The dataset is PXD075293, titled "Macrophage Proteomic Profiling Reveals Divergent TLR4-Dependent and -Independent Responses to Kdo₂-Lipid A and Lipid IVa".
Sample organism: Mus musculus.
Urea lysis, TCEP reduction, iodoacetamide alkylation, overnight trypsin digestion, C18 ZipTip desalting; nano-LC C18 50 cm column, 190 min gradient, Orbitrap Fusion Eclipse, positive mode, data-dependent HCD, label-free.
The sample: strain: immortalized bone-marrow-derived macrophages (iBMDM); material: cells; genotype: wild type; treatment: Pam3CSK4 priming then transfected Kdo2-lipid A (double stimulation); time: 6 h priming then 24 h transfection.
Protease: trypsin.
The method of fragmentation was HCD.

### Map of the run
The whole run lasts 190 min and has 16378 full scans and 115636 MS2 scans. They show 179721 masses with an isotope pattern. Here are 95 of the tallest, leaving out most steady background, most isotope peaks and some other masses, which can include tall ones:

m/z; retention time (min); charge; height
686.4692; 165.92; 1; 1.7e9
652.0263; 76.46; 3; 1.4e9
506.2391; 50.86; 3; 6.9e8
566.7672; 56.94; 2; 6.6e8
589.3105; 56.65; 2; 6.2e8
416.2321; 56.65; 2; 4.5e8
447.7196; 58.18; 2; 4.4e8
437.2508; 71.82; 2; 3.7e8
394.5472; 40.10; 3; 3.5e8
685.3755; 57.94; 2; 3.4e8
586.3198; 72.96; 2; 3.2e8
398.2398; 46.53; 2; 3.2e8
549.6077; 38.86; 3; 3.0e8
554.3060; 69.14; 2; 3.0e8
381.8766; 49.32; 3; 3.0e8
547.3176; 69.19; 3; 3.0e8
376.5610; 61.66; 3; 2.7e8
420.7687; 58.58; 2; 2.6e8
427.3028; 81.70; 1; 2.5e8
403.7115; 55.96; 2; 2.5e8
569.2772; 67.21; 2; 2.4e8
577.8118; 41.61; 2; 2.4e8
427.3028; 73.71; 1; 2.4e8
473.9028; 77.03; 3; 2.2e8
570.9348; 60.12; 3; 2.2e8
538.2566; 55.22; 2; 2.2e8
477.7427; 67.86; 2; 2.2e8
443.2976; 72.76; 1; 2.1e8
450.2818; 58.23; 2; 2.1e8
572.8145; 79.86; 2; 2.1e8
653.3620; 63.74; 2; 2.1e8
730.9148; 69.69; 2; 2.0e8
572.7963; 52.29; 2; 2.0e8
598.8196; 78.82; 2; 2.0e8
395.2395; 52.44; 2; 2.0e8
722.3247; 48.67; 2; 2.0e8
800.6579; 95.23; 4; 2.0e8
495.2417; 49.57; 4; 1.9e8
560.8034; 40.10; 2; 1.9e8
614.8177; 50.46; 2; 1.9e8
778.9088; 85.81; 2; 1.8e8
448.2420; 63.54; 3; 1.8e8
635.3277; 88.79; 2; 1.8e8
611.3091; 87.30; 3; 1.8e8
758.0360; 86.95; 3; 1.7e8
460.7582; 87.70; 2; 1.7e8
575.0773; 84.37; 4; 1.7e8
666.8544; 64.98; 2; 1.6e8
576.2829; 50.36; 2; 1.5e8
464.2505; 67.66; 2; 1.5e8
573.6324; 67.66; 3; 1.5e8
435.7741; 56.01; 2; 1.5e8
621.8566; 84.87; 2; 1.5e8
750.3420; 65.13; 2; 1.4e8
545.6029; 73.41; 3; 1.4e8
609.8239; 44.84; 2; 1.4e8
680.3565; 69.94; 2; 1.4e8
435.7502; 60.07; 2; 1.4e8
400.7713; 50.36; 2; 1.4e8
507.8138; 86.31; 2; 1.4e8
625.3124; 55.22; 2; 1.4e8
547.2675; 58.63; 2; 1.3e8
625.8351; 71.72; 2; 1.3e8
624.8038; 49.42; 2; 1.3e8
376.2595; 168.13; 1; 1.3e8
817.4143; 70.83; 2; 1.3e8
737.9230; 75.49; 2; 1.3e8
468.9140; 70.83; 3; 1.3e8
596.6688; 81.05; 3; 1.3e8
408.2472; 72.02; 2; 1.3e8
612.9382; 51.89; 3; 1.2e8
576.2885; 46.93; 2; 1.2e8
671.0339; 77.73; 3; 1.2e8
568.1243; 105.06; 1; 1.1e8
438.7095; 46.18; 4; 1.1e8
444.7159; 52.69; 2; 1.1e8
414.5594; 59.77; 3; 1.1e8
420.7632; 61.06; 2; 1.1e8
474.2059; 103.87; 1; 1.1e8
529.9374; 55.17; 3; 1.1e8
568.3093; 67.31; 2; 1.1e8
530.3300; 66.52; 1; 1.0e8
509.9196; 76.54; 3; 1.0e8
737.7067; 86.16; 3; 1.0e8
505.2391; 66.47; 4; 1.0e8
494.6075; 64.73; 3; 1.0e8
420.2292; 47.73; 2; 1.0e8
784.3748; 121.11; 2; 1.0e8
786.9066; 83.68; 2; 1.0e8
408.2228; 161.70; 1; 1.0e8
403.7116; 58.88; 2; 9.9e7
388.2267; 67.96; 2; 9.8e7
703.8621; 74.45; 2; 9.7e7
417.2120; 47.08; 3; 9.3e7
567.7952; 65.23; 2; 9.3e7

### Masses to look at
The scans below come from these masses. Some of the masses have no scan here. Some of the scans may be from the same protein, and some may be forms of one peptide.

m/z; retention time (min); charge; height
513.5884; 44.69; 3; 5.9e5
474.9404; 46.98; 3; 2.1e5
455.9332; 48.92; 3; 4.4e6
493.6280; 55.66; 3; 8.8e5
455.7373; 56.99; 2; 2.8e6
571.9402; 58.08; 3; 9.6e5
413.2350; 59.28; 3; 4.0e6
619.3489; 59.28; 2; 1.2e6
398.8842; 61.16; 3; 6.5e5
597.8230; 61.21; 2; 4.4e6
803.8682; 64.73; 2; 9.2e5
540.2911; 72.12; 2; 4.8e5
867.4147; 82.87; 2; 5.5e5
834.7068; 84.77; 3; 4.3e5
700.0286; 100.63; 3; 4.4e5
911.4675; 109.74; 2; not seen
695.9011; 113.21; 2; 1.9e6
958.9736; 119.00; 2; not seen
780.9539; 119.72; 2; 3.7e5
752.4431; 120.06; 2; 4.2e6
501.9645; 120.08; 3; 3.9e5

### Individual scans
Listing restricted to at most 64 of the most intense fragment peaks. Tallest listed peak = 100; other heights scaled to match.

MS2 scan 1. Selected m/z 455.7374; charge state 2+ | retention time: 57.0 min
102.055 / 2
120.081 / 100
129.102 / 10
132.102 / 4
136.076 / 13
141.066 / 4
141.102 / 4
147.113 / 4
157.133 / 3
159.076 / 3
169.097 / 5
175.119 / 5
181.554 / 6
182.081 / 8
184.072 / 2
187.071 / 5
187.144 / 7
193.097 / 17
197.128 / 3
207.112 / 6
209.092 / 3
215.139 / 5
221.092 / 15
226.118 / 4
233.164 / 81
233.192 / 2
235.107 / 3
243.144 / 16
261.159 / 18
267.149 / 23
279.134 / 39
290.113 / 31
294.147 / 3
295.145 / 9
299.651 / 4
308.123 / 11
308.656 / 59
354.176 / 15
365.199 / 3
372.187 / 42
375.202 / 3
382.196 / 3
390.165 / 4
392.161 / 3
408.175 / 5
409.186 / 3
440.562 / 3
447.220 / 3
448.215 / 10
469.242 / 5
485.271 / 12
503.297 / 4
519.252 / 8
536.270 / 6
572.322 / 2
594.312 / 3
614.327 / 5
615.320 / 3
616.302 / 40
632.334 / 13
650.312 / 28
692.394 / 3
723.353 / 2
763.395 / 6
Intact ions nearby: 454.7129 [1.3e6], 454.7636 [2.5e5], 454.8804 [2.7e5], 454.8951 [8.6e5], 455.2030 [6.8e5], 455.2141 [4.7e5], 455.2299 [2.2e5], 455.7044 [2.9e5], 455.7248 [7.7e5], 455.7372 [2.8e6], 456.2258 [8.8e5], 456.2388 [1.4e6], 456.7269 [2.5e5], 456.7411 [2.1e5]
Proposed peptides:
- FLNKEPY, probability 99%
Annotated peaks: 182.081 y1+; 279.134 y2+; 408.175 y3+; 536.270 y4+; 650.312 y5+; 763.395 y6+; 261.159 b2+; 375.202 b3+; 503.297 b4+; 632.334 b5+; 365.199 b6++; 390.165 y3-H2O+; 243.144 b4-H2O++; 614.327 b5-H2O+; 233.164 a2+; 447.220 parent-NH3++; 354.176 NKE-H2O internal; 372.187 NKE internal; 469.242 NKEP internal; 485.271 LNKE internal; 102.055 imm(E); 120.081 imm(F); 136.076 imm(Y)

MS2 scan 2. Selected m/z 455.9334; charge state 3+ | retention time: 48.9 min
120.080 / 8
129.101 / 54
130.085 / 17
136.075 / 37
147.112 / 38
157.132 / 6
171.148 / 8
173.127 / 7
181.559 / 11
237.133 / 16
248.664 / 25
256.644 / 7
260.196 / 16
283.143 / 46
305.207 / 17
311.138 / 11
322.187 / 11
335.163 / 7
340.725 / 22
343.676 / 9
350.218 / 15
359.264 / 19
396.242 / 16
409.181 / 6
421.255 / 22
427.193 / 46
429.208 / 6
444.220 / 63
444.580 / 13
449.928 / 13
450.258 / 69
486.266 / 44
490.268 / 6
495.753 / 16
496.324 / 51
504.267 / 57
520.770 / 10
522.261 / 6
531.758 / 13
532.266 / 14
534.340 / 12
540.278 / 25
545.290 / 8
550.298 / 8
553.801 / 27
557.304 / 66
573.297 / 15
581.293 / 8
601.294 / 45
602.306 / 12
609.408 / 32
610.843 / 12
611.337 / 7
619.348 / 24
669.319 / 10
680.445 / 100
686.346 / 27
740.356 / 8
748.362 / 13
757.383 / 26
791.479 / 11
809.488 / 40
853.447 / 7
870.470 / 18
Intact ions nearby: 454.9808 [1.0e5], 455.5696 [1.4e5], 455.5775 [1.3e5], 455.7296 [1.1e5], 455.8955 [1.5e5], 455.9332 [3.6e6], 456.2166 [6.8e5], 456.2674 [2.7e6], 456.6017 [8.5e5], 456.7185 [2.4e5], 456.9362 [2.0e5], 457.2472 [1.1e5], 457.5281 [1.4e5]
Proposed peptides:
- KGSGNLEAIHVIK, probability 99%
Annotated peaks: 147.112 y1+; 260.196 y2+; 359.264 y3+; 496.324 y4+; 248.664 y4++; 609.408 y5+; 305.207 y5++; 680.445 y6+; 340.725 y6++; 809.488 y7+; 619.348 y12++; 444.220 b5+; 557.304 b6+; 686.346 b7+; 343.676 b7++; 757.383 b8+; 870.470 b9+; 504.267 b10++; 553.801 b11++; 129.101 y1-H2O+; 130.085 y1-NH3+; 791.479 y7-H2O+; 396.242 y7-H2O++; 427.193 b5-NH3+; 540.278 b6-NH3+; 669.319 b7-NH3+; 335.163 b7-NH3++; 740.356 b8-NH3+; 853.447 b9-NH3+; 495.753 b10-NH3++; 545.290 b11-NH3++; 449.928 parent-H2O+++; 450.258 parent-NH3+++; 237.133 HV internal; 322.187 AIH internal; 350.218 IHV internal; 421.255 AIHV internal

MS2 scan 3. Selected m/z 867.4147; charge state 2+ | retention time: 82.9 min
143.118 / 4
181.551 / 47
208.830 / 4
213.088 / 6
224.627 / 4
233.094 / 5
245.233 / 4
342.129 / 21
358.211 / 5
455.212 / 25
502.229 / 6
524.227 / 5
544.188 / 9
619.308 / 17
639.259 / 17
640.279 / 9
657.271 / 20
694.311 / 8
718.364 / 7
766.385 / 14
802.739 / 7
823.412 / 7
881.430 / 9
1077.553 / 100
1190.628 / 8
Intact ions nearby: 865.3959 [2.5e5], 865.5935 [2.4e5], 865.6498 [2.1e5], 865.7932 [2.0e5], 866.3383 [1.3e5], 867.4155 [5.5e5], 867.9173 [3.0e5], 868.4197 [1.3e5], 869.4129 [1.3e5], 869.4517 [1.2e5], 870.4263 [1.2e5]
Proposed peptides:
- DSPDELPVYVGTNEAK, probability 90%
Annotated peaks: 619.308 y6+; 718.364 y7+; 881.430 y8+; 1077.553 y10+; 1190.628 y11+; 766.385 y14++; 544.188 b5+; 657.271 b6+; 639.259 b6-H2O+; 213.088 PD internal; 342.129 PDE internal; 455.212 PDEL internal

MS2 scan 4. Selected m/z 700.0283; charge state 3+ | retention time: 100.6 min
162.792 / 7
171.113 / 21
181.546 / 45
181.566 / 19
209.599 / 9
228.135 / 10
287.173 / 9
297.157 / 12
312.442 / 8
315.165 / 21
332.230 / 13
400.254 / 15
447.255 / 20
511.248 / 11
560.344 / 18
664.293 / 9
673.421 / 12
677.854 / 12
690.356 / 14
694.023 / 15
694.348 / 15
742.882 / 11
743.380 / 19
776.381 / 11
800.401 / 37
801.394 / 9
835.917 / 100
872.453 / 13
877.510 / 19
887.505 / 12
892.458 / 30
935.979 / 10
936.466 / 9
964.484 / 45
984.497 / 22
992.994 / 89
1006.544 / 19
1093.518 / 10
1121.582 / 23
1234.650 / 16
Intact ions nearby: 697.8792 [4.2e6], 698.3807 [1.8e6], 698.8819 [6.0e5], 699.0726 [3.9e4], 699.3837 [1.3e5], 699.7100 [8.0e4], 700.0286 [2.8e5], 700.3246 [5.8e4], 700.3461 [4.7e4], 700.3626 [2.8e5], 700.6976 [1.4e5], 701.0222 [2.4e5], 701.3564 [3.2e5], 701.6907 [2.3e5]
Proposed peptides:
- LGGSLADSYLDEGFLLDK[+57.0215]K, probability 70%
- LGGSLADSYLDEGFLLDKK[+57.0215], probability 5%
Too few site-determining ions to place the modification firmly.
Annotated peaks (top candidate): 332.230 y2+; 447.255 y3+; 560.344 y4+; 673.421 y5+; 877.510 y7+; 1006.544 y8+; 1121.582 y9+; 1234.650 y10+; 742.882 y12++; 800.401 y13++; 835.917 y14++; 892.458 y15++; 935.979 y16++; 964.484 y17++; 992.994 y18++; 171.113 b2+; 228.135 b3+; 315.165 b4+; 690.356 y11-H2O++; 984.497 y18-NH3++; 297.157 b4-H2O+; 287.173 a4+; 694.023 parent-H2O+++; 694.348 parent-NH3+++; 743.380 y12++ M+1

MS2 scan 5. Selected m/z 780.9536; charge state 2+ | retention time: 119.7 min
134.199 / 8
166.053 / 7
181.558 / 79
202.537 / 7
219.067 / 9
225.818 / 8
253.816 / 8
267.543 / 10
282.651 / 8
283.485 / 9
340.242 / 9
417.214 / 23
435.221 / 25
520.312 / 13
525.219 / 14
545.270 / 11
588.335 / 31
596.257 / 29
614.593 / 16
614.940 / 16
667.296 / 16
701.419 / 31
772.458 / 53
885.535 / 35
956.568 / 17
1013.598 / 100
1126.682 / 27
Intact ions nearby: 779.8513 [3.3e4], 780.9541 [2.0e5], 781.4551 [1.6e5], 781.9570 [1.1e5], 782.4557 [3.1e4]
Proposed peptides:
- LSSFIGAIAIGD[+57.0215]LVK, probability 65%
- LSSFIGAIAIGDLVK[+57.0215], probability 5%
Too few site-determining ions to place the modification firmly.
Annotated peaks (top candidate): 588.335 y5+; 701.419 y6+; 772.458 y7+; 885.535 y8+; 956.568 y9+; 1013.598 y10+; 1126.682 y11+; 435.221 b4+; 417.214 b4-H2O+

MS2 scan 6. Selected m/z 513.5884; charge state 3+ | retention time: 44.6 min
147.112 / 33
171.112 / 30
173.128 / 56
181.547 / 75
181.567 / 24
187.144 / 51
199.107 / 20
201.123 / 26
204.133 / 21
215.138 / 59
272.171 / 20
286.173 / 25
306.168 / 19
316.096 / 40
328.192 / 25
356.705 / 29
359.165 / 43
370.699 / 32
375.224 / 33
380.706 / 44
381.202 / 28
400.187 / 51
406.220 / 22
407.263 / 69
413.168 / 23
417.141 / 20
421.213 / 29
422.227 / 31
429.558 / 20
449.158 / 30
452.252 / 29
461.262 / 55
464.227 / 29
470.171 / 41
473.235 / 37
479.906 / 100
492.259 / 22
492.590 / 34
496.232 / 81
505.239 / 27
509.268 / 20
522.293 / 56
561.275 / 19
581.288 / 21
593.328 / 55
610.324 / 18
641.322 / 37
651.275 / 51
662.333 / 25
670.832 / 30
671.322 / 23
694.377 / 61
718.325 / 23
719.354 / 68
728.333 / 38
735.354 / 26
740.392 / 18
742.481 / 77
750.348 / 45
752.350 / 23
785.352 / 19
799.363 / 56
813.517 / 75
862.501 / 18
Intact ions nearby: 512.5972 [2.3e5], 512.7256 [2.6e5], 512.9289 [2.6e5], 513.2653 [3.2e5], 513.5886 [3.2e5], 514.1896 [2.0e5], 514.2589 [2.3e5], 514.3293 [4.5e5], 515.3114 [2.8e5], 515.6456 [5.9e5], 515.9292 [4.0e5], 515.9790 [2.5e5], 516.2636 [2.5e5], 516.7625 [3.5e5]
Proposed peptides:
- TPGK[+57.0215]EAVAM[+15.9949]ESFAK, probability 50%
- TPGKE[+57.0215]AVAM[+15.9949]ESFAK, probability 25%
Too few site-determining ions to place the modification firmly.
Annotated peaks (top candidate): 147.112 y1+; 452.252 y4+; 581.288 y5+; 728.333 y6+; 799.363 y7+; 400.187 y7++; 670.832 y12++; 719.354 y13++; 479.906 y13+++; 199.107 b2+; 641.322 b6+; 740.392 b7+; 370.699 b7++; 406.220 b8++; 201.123 y2-NH3+; 171.112 a2+

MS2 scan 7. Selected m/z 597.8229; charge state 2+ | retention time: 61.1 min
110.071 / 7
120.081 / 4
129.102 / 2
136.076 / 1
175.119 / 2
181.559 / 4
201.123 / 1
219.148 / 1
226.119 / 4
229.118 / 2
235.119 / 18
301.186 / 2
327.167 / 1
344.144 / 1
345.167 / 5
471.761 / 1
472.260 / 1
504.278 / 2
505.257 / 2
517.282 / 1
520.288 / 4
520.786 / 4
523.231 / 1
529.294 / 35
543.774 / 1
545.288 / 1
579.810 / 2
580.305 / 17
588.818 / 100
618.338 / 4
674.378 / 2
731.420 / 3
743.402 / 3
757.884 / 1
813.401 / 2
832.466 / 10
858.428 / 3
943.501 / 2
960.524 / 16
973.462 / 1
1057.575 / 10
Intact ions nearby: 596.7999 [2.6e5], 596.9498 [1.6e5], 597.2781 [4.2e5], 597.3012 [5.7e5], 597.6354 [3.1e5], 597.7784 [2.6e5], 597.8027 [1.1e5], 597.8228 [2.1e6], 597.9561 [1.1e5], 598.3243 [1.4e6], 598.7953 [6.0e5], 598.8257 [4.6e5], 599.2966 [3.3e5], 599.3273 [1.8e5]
Proposed peptides:
- HPQTIISGWR, probability 99%
Annotated peaks: 175.119 y1+; 505.257 y4+; 618.338 y5+; 731.420 y6+; 832.466 y7+; 960.524 y8+; 1057.575 y9+; 529.294 y9++; 235.119 b2+; 943.501 y8-NH3+; 471.761 y8-H2O++; 472.260 y8-NH3++; 520.288 y9-H2O++; 520.786 y9-NH3++; 345.167 b3-H2O+; 588.818 parent-H2O++; 201.123 IS internal; 226.119 PQ internal; 327.167 PQT internal; 110.071 imm(H)

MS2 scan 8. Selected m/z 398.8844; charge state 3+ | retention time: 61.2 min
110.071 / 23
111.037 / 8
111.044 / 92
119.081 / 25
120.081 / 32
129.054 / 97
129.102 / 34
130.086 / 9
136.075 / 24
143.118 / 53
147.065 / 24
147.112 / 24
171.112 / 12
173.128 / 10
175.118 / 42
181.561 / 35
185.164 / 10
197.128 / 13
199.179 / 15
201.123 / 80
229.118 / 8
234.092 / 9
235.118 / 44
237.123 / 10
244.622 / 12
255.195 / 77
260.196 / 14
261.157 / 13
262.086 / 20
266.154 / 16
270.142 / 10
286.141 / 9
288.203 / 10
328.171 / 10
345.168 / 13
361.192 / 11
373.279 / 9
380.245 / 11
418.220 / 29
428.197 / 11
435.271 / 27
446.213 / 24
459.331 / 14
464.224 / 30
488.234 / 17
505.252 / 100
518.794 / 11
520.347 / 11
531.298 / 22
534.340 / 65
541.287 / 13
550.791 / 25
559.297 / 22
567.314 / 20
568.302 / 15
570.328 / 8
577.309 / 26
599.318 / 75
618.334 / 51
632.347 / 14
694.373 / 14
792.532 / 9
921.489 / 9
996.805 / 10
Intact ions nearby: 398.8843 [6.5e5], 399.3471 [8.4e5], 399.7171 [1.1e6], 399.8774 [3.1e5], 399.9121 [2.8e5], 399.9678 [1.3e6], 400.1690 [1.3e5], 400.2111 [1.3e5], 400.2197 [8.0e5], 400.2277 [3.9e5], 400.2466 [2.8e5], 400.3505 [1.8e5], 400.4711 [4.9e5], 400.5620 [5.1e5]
Same neutral mass as scan 7, at another charge and at about the same time. Recurring here: that scan's b2+, y1+, y4+ and y5+.
Proposed peptides:
- HPQTIISGWR, probability 99%
Annotated peaks: 175.118 y1+; 418.220 y3+; 505.252 y4+; 618.334 y5+; 235.118 b2+; 464.224 b4+; 577.309 b5+; 345.168 b3-H2O+; 446.213 b4-H2O+; 559.297 b5-H2O+; 110.071 imm(H)

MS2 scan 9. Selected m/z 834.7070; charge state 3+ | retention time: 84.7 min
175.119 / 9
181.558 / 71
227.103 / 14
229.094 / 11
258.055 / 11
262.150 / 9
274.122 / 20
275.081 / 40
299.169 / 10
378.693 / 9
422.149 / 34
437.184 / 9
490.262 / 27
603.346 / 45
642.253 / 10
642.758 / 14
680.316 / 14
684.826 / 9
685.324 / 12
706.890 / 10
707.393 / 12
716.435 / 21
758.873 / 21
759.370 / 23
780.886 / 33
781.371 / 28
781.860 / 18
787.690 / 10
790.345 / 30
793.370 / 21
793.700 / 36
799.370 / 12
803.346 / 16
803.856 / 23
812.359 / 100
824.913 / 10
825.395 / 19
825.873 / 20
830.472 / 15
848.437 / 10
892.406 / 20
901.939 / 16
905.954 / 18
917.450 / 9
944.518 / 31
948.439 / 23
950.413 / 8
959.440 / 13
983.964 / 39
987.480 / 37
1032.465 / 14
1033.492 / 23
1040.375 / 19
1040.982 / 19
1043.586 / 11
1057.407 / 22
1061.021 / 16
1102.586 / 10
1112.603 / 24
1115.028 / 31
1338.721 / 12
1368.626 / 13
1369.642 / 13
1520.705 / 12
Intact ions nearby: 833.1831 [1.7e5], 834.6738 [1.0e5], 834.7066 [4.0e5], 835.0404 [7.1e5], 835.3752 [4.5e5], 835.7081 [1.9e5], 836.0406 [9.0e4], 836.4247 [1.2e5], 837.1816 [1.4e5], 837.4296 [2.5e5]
Proposed peptides:
- C[+57.0215]NFYDNKDP[+15.9949]EC[+57.0215]VNNLLEVSR, probability 70%
Annotated peaks: 175.119 y1+; 262.150 y2+; 490.262 y4+; 603.346 y5+; 716.435 y6+; 830.472 y7+; 944.518 y8+; 1043.586 y9+; 901.939 y15++; 1040.982 y17++; 275.081 b2+; 422.149 b3+; 1057.407 b8+; 1032.465 y17-NH3++; 258.055 b2-NH3+; 1040.375 b8-NH3+

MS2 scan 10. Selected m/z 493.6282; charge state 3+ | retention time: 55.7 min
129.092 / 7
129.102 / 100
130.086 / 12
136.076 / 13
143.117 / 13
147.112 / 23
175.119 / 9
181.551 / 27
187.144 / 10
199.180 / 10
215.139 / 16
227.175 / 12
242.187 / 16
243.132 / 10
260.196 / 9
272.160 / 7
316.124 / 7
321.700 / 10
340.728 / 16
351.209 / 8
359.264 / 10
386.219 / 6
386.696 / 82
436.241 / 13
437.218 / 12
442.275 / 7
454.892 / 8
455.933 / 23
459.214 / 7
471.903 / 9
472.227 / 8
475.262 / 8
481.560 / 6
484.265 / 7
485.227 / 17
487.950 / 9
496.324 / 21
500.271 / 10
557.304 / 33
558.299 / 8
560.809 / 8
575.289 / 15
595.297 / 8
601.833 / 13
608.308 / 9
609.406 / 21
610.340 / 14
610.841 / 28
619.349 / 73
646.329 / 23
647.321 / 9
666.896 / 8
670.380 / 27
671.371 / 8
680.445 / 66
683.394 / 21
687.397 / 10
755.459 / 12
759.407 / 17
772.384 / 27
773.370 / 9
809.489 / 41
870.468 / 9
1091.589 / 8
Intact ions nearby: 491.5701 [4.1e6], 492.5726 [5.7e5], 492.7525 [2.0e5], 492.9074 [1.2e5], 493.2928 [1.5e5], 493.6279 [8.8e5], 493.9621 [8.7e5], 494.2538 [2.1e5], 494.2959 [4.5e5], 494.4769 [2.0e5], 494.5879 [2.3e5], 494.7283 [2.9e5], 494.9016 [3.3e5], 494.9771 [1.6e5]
Relative to scan 2, the neutral mass is about 113.08 Da heavier. The peaks in common include scan 2's y2+, y3+, y4+, y5+, y6+, y6++, y7+ and y12++. Moved by the same mass, divided by the ion's charge: that scan's b5+ to 557.304 (b6+ here), b6+ to 670.380 (b7+ here), b8+ to 870.468 (b9+ here), b10++ to 560.809 (b11++ here), b11++ to 610.340 (b12++ here).
Proposed peptides:
- LKGSGNLEAIHVIK, probability 99%
Annotated peaks: 147.112 y1+; 260.196 y2+; 359.264 y3+; 496.324 y4+; 609.406 y5+; 680.445 y6+; 340.728 y6++; 809.489 y7+; 619.349 y12++; 683.394 y13++; 455.933 y13+++; 242.187 b2+; 557.304 b6+; 670.380 b7+; 870.468 b9+; 560.809 b11++; 610.340 b12++; 129.102 y1-H2O+; 130.086 y1-NH3+; 610.841 y12-NH3++; 601.833 b12-NH3++; 487.950 parent-NH3+++; 215.139 LE-CO internal; 243.132 LE internal; 316.124 GSGN internal

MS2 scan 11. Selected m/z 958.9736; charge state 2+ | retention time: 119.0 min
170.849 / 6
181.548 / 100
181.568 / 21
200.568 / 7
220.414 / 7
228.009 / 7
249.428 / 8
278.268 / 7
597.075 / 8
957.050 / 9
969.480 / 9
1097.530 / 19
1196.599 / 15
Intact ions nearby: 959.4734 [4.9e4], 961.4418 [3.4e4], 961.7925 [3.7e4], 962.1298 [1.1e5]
Proposed peptides:
- YEDTLVVQDFGNIFTR, probability 60%
Annotated peaks: 969.480 y8+; 1097.530 y9+; 1196.599 y10+

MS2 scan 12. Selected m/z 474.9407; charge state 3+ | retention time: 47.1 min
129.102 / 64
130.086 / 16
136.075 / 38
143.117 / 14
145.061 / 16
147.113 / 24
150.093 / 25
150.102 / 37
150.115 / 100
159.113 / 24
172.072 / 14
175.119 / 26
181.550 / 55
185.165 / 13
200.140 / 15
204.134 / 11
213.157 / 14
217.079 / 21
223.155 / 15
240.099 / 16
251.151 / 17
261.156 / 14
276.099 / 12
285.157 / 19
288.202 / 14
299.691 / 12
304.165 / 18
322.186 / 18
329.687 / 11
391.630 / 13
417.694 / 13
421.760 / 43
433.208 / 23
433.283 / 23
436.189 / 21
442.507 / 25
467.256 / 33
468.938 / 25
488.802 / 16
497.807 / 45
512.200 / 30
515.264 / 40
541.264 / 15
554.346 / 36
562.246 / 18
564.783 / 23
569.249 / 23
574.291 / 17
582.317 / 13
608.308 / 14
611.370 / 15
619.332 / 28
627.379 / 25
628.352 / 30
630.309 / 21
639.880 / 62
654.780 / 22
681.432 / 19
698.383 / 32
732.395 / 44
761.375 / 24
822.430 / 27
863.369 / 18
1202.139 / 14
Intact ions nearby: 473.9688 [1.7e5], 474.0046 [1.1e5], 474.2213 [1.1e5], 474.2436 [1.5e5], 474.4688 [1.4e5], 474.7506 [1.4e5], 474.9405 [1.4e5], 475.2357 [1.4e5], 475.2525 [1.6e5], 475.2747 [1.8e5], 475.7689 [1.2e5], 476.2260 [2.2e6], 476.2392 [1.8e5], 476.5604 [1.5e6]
Proposed peptides:
- GSGNLEAIH[+57.0215]VIKK, probability 40%
- GSGNLEAIHVIK[+57.0215]K, probability 30%
Too few site-determining ions to place the modification firmly.
Annotated peaks (top candidate): 147.113 y1+; 681.432 y5+; 433.283 y7++; 497.807 y8++; 554.346 y9++; 611.370 y10++; 639.880 y11++; 145.061 b2+; 129.102 y1-H2O+; 130.086 y1-NH3+; 488.802 y8-H2O++; 468.938 parent-H2O+++

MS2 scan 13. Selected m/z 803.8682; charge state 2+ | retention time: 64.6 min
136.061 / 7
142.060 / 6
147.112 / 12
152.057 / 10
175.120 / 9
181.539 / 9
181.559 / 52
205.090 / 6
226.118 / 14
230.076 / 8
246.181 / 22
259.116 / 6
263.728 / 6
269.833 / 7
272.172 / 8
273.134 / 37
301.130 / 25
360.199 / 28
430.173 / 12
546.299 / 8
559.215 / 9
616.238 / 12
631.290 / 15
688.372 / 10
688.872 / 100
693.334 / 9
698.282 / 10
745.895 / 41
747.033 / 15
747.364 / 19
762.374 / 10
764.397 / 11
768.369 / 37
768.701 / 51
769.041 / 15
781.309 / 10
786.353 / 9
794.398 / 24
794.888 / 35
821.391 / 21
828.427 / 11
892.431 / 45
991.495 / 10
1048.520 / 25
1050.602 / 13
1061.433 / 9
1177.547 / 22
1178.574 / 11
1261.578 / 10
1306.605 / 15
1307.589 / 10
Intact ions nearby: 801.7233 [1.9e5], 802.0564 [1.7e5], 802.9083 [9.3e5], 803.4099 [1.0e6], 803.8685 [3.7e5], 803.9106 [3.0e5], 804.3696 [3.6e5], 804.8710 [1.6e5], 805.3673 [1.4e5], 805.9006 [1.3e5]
Proposed peptides:
- [+57.0215]-GWEEGVAQM[+15.9949]SVGQR, probability 70%
Annotated peaks: 175.120 y1+; 360.199 y3+; 546.299 y5+; 693.334 y6+; 821.391 y7+; 892.431 y8+; 991.495 y9+; 1048.520 y10+; 1306.605 y12+; 301.130 b2+; 430.173 b3+; 559.215 b4+; 616.238 b5+; 1061.433 b9+; 828.427 y8-CH4SO+; 273.134 a2+

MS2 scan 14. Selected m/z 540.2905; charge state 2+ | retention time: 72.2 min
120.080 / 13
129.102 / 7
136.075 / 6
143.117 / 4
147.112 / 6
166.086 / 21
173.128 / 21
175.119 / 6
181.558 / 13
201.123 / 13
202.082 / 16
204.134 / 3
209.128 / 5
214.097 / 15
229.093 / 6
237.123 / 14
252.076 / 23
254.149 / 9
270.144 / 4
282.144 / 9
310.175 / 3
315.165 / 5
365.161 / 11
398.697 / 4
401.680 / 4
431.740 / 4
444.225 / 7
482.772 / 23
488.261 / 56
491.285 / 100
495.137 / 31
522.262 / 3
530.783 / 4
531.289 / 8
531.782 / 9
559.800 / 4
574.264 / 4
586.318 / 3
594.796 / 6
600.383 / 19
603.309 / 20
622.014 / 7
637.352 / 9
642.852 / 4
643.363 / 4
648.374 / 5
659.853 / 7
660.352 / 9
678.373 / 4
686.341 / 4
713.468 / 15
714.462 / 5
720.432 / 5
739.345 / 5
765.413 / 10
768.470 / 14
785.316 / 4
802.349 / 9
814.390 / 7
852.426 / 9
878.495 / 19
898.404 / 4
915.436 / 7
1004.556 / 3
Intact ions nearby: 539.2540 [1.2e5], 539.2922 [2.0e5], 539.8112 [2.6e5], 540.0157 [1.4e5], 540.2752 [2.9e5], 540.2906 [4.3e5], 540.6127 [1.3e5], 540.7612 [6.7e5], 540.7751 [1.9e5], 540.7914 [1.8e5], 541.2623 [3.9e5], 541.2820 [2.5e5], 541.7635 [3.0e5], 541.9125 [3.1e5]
Proposed peptides:
- SNLQDLVYK, probability 98%
Annotated peaks: 147.112 y1+; 310.175 y2+; 637.352 y5+; 765.413 y6+; 878.495 y7+; 202.082 b2+; 315.165 b3+; 129.102 y1-H2O+; 488.261 y8-NH3++; 136.075 imm(Y)

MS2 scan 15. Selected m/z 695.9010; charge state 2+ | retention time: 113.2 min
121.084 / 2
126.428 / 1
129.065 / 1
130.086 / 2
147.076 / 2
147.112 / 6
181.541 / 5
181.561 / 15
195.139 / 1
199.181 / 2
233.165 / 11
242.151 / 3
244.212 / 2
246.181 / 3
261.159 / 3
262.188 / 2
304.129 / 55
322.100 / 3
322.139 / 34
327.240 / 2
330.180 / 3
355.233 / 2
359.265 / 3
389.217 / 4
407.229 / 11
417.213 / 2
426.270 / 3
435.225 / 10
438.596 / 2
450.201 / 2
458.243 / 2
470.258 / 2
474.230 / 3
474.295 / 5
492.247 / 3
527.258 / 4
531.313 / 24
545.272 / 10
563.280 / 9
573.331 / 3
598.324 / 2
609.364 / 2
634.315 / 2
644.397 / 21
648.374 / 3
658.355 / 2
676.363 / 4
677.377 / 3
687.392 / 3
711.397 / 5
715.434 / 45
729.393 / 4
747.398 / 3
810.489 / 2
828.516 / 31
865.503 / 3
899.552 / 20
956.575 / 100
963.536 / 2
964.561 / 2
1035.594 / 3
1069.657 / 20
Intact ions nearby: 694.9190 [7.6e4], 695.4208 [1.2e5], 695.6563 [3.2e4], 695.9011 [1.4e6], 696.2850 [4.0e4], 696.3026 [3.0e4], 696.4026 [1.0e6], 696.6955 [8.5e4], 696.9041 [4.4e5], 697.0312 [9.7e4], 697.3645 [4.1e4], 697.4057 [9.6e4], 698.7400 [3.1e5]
Proposed peptides:
- SSFIGAIAIGDLVK, probability 99%
Annotated peaks: 147.112 y1+; 246.181 y2+; 359.265 y3+; 474.295 y4+; 531.313 y5+; 644.397 y6+; 715.434 y7+; 828.516 y8+; 899.552 y9+; 956.575 y10+; 1069.657 y11+; 322.139 b3+; 435.225 b4+; 492.247 b5+; 563.280 b6+; 676.363 b7+; 747.398 b8+; 130.086 y1-NH3+; 304.129 b3-H2O+; 417.213 b4-H2O+; 474.230 b5-H2O+; 545.272 b6-H2O+; 658.355 b7-H2O+; 729.393 b8-H2O+; 147.076 a2+; 407.229 a4+; 648.374 a7+; 687.392 parent-NH3++; 129.065 GA internal; 233.165 FI-CO internal; 242.151 IGA internal; 261.159 FI internal; 355.233 IGAI internal; 389.217 FIGA internal

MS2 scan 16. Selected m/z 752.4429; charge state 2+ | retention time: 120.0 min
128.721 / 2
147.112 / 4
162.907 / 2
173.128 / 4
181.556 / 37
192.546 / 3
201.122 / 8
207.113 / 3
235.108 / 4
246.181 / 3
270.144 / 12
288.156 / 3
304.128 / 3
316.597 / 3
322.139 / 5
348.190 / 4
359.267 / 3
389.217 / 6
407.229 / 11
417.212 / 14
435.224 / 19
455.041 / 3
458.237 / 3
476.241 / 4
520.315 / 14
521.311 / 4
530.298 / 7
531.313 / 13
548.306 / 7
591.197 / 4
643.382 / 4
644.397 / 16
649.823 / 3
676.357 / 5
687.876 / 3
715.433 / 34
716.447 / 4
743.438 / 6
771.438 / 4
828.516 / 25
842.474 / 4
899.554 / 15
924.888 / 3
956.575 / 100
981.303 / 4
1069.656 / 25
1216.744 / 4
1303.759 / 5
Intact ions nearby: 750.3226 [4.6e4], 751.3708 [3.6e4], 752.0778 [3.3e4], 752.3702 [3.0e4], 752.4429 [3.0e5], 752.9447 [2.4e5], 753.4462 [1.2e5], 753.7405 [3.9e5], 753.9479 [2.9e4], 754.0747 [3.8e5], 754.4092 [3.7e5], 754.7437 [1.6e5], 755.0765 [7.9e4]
Relative to scan 15, the neutral mass is about 113.08 Da heavier. The peaks in common include that scan's y3+, y5+, y6+, y7+, y8+, y9+, y10+ and y11+. Moved by the same mass: that scan's b3+ to 435.224 (b4+ here), b4+ to 548.306 (b5+ here).
Proposed peptides:
- LSSFIGAIAIGDLVK, probability 99%
Annotated peaks: 147.112 y1+; 246.181 y2+; 359.267 y3+; 531.313 y5+; 644.397 y6+; 715.433 y7+; 828.516 y8+; 899.554 y9+; 956.575 y10+; 1069.656 y11+; 1303.759 y13+; 201.122 b2+; 288.156 b3+; 435.224 b4+; 548.306 b5+; 643.382 y13-H2O++; 270.144 b3-H2O+; 417.212 b4-H2O+; 530.298 b5-H2O+; 771.438 b8-H2O+; 842.474 b9-H2O+; 173.128 a2+; 407.229 a4+; 520.315 a5+; 743.438 parent-H2O++; 207.113 SF-CO internal; 235.108 SF internal; 304.128 SSF-H2O internal; 322.139 SSF internal; 348.190 SFI internal; 389.217 FIGA internal

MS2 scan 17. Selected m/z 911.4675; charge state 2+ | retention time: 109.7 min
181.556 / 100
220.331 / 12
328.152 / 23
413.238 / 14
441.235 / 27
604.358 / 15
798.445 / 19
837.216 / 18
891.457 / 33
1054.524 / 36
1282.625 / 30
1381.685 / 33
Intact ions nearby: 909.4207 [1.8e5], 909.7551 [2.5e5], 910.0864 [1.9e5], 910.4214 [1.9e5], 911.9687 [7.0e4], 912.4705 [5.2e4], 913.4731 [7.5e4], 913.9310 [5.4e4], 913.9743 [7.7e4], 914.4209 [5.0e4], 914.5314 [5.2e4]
Proposed peptides:
- TPEIVDLYSNFPIGEK, probability 90%
Annotated peaks: 891.457 y8+; 1054.524 y9+; 1282.625 y11+; 1381.685 y12+; 328.152 b3+; 441.235 b4+; 413.238 a4+

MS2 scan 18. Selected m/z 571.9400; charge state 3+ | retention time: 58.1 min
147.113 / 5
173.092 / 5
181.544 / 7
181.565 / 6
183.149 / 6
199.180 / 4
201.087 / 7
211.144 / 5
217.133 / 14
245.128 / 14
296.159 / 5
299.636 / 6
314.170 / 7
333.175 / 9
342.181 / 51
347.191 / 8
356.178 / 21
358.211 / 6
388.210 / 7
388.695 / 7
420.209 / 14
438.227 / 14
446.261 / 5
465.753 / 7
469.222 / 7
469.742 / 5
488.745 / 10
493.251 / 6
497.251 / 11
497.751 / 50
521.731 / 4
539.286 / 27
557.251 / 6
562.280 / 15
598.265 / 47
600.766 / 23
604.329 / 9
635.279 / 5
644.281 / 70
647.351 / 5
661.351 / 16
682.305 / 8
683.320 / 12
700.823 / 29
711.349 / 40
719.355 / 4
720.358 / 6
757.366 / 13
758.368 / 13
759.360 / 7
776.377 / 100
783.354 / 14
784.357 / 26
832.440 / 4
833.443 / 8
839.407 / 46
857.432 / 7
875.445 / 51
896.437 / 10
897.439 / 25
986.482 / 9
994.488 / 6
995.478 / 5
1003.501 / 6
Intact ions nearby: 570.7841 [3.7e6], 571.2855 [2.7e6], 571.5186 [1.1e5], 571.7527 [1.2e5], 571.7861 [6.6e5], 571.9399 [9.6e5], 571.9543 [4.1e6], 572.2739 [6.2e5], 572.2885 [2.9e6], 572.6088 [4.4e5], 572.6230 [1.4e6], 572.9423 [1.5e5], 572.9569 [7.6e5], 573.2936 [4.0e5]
Proposed peptides:
- EALLSSAVDH[+57.0215]GSDEAR, probability 15%
- EALLSSAVDHGSDE[+57.0215]AR, probability 10%
- EALLSSAVDHGSD[+57.0215]EAR, probability 5%
- EALLSSAVD[+57.0215]HGSDEAR, probability 5%
Too few site-determining ions to place the modification firmly.
Annotated peaks (top candidate): 521.731 y9++; 557.251 y10++; 600.766 y11++; 644.281 y12++; 700.823 y13++; 757.366 y14++; 201.087 b2+; 314.170 b3+; 635.279 y12-H2O++; 296.159 b3-H2O+; 173.092 a2+

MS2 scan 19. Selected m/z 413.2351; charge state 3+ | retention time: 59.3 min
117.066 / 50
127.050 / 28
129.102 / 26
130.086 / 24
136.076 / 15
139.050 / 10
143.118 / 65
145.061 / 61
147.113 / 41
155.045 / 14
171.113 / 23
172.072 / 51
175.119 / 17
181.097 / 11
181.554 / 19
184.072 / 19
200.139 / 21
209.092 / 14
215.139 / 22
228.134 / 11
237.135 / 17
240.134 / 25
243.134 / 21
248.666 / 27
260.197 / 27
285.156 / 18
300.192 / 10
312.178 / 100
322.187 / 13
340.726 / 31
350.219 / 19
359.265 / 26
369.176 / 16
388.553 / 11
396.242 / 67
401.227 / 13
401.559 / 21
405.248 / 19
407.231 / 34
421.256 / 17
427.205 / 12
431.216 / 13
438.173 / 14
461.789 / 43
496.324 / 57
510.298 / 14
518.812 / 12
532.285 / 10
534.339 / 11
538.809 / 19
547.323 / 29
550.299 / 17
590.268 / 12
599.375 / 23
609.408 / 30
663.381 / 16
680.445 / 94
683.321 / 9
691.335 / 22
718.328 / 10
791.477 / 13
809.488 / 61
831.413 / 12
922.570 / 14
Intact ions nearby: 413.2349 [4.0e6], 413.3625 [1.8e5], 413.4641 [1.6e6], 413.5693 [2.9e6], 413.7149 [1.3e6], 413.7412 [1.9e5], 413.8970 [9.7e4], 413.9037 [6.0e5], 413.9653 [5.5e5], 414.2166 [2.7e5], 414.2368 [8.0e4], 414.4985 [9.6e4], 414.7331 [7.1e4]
Compared with scan 2, this peptide measures about 128.09 Da lighter. Recurring here: that scan's y2+, y3+, y4+, y4++, y5+, y6+, y6++ and y7+.
Proposed peptides:
- GSGNLEAIHVIK, probability 99%
Annotated peaks: 147.113 y1+; 260.197 y2+; 359.265 y3+; 496.324 y4+; 248.666 y4++; 609.408 y5+; 680.445 y6+; 340.726 y6++; 809.488 y7+; 405.248 y7++; 922.570 y8+; 461.789 y8++; 518.812 y9++; 547.323 y10++; 145.061 b2+; 129.102 y1-H2O+; 130.086 y1-NH3+; 791.477 y7-H2O+; 396.242 y7-H2O++; 510.298 y9-NH3++; 538.809 y10-NH3++; 127.050 b2-H2O+; 184.072 b3-H2O+; 431.216 b9-H2O++; 117.066 a2+; 407.231 parent-H2O+++; 172.072 GN internal; 200.139 NL-CO internal; 215.139 LE-CO internal; 228.134 NL internal; 237.135 HV internal; 243.134 LE internal; 285.156 GNL internal; 322.187 AIH internal; 350.219 IHV internal; 421.256 AIHV internal

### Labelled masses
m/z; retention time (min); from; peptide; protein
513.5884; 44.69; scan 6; TPGK[+57.0215]EAVAM[+15.9949]ESFAK (only a guess); Cct2, if the peptide is right
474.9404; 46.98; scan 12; GSGNLEAIH[+57.0215]VIKK (only a guess); Cct2, if the peptide is right
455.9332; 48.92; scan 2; KGSGNLEAIHVIK; Cct2
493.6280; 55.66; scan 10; LKGSGNLEAIHVIK; Cct2
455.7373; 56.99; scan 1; FLNKEPY; Ctsa
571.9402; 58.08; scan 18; EALLSSAVDH[+57.0215]GSDEAR (only a guess); Cct2, if the peptide is right
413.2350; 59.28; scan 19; GSGNLEAIHVIK; Cct2
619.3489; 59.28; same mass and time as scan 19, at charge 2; GSGNLEAIHVIK; Cct2
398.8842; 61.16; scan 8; HPQTIISGWR; Cct2
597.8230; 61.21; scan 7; HPQTIISGWR; Cct2
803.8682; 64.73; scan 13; [+57.0215]-GWEEGVAQM[+15.9949]SVGQR (uncertain); Fkbp1a, if the peptide is right
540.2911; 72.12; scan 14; SNLQDLVYK; Smc2
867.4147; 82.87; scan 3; DSPDELPVYVGTNEAK; Hpf1
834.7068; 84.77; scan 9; C[+57.0215]NFYDNKDP[+15.9949]EC[+57.0215]VNNLLEVSR (uncertain); Ctsa, if the peptide is right
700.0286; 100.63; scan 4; LGGSLADSYLDEGFLLDK[+57.0215]K (uncertain); Cct2, if the peptide is right
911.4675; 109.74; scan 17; TPEIVDLYSNFPIGEK; Gak
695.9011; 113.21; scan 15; SSFIGAIAIGDLVK; Cct2
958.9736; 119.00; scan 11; YEDTLVVQDFGNIFTR (uncertain); Ctsa, if the peptide is right
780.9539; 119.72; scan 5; LSSFIGAIAIGD[+57.0215]LVK (uncertain); Cct2, if the peptide is right
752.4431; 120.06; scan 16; LSSFIGAIAIGDLVK; Cct2
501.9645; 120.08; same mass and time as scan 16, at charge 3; LSSFIGAIAIGDLVK; Cct2

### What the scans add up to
- Scans 2, 7, 8, 10, 15, 16 and 19: 6 peptides of T-complex protein 1 subunit beta (Cct2, P80314). These scans cover residues 26-40, 122-131 and 190-203 of its 535 residues. Scans 4, 5, 6, 12 and 18 may belong here too.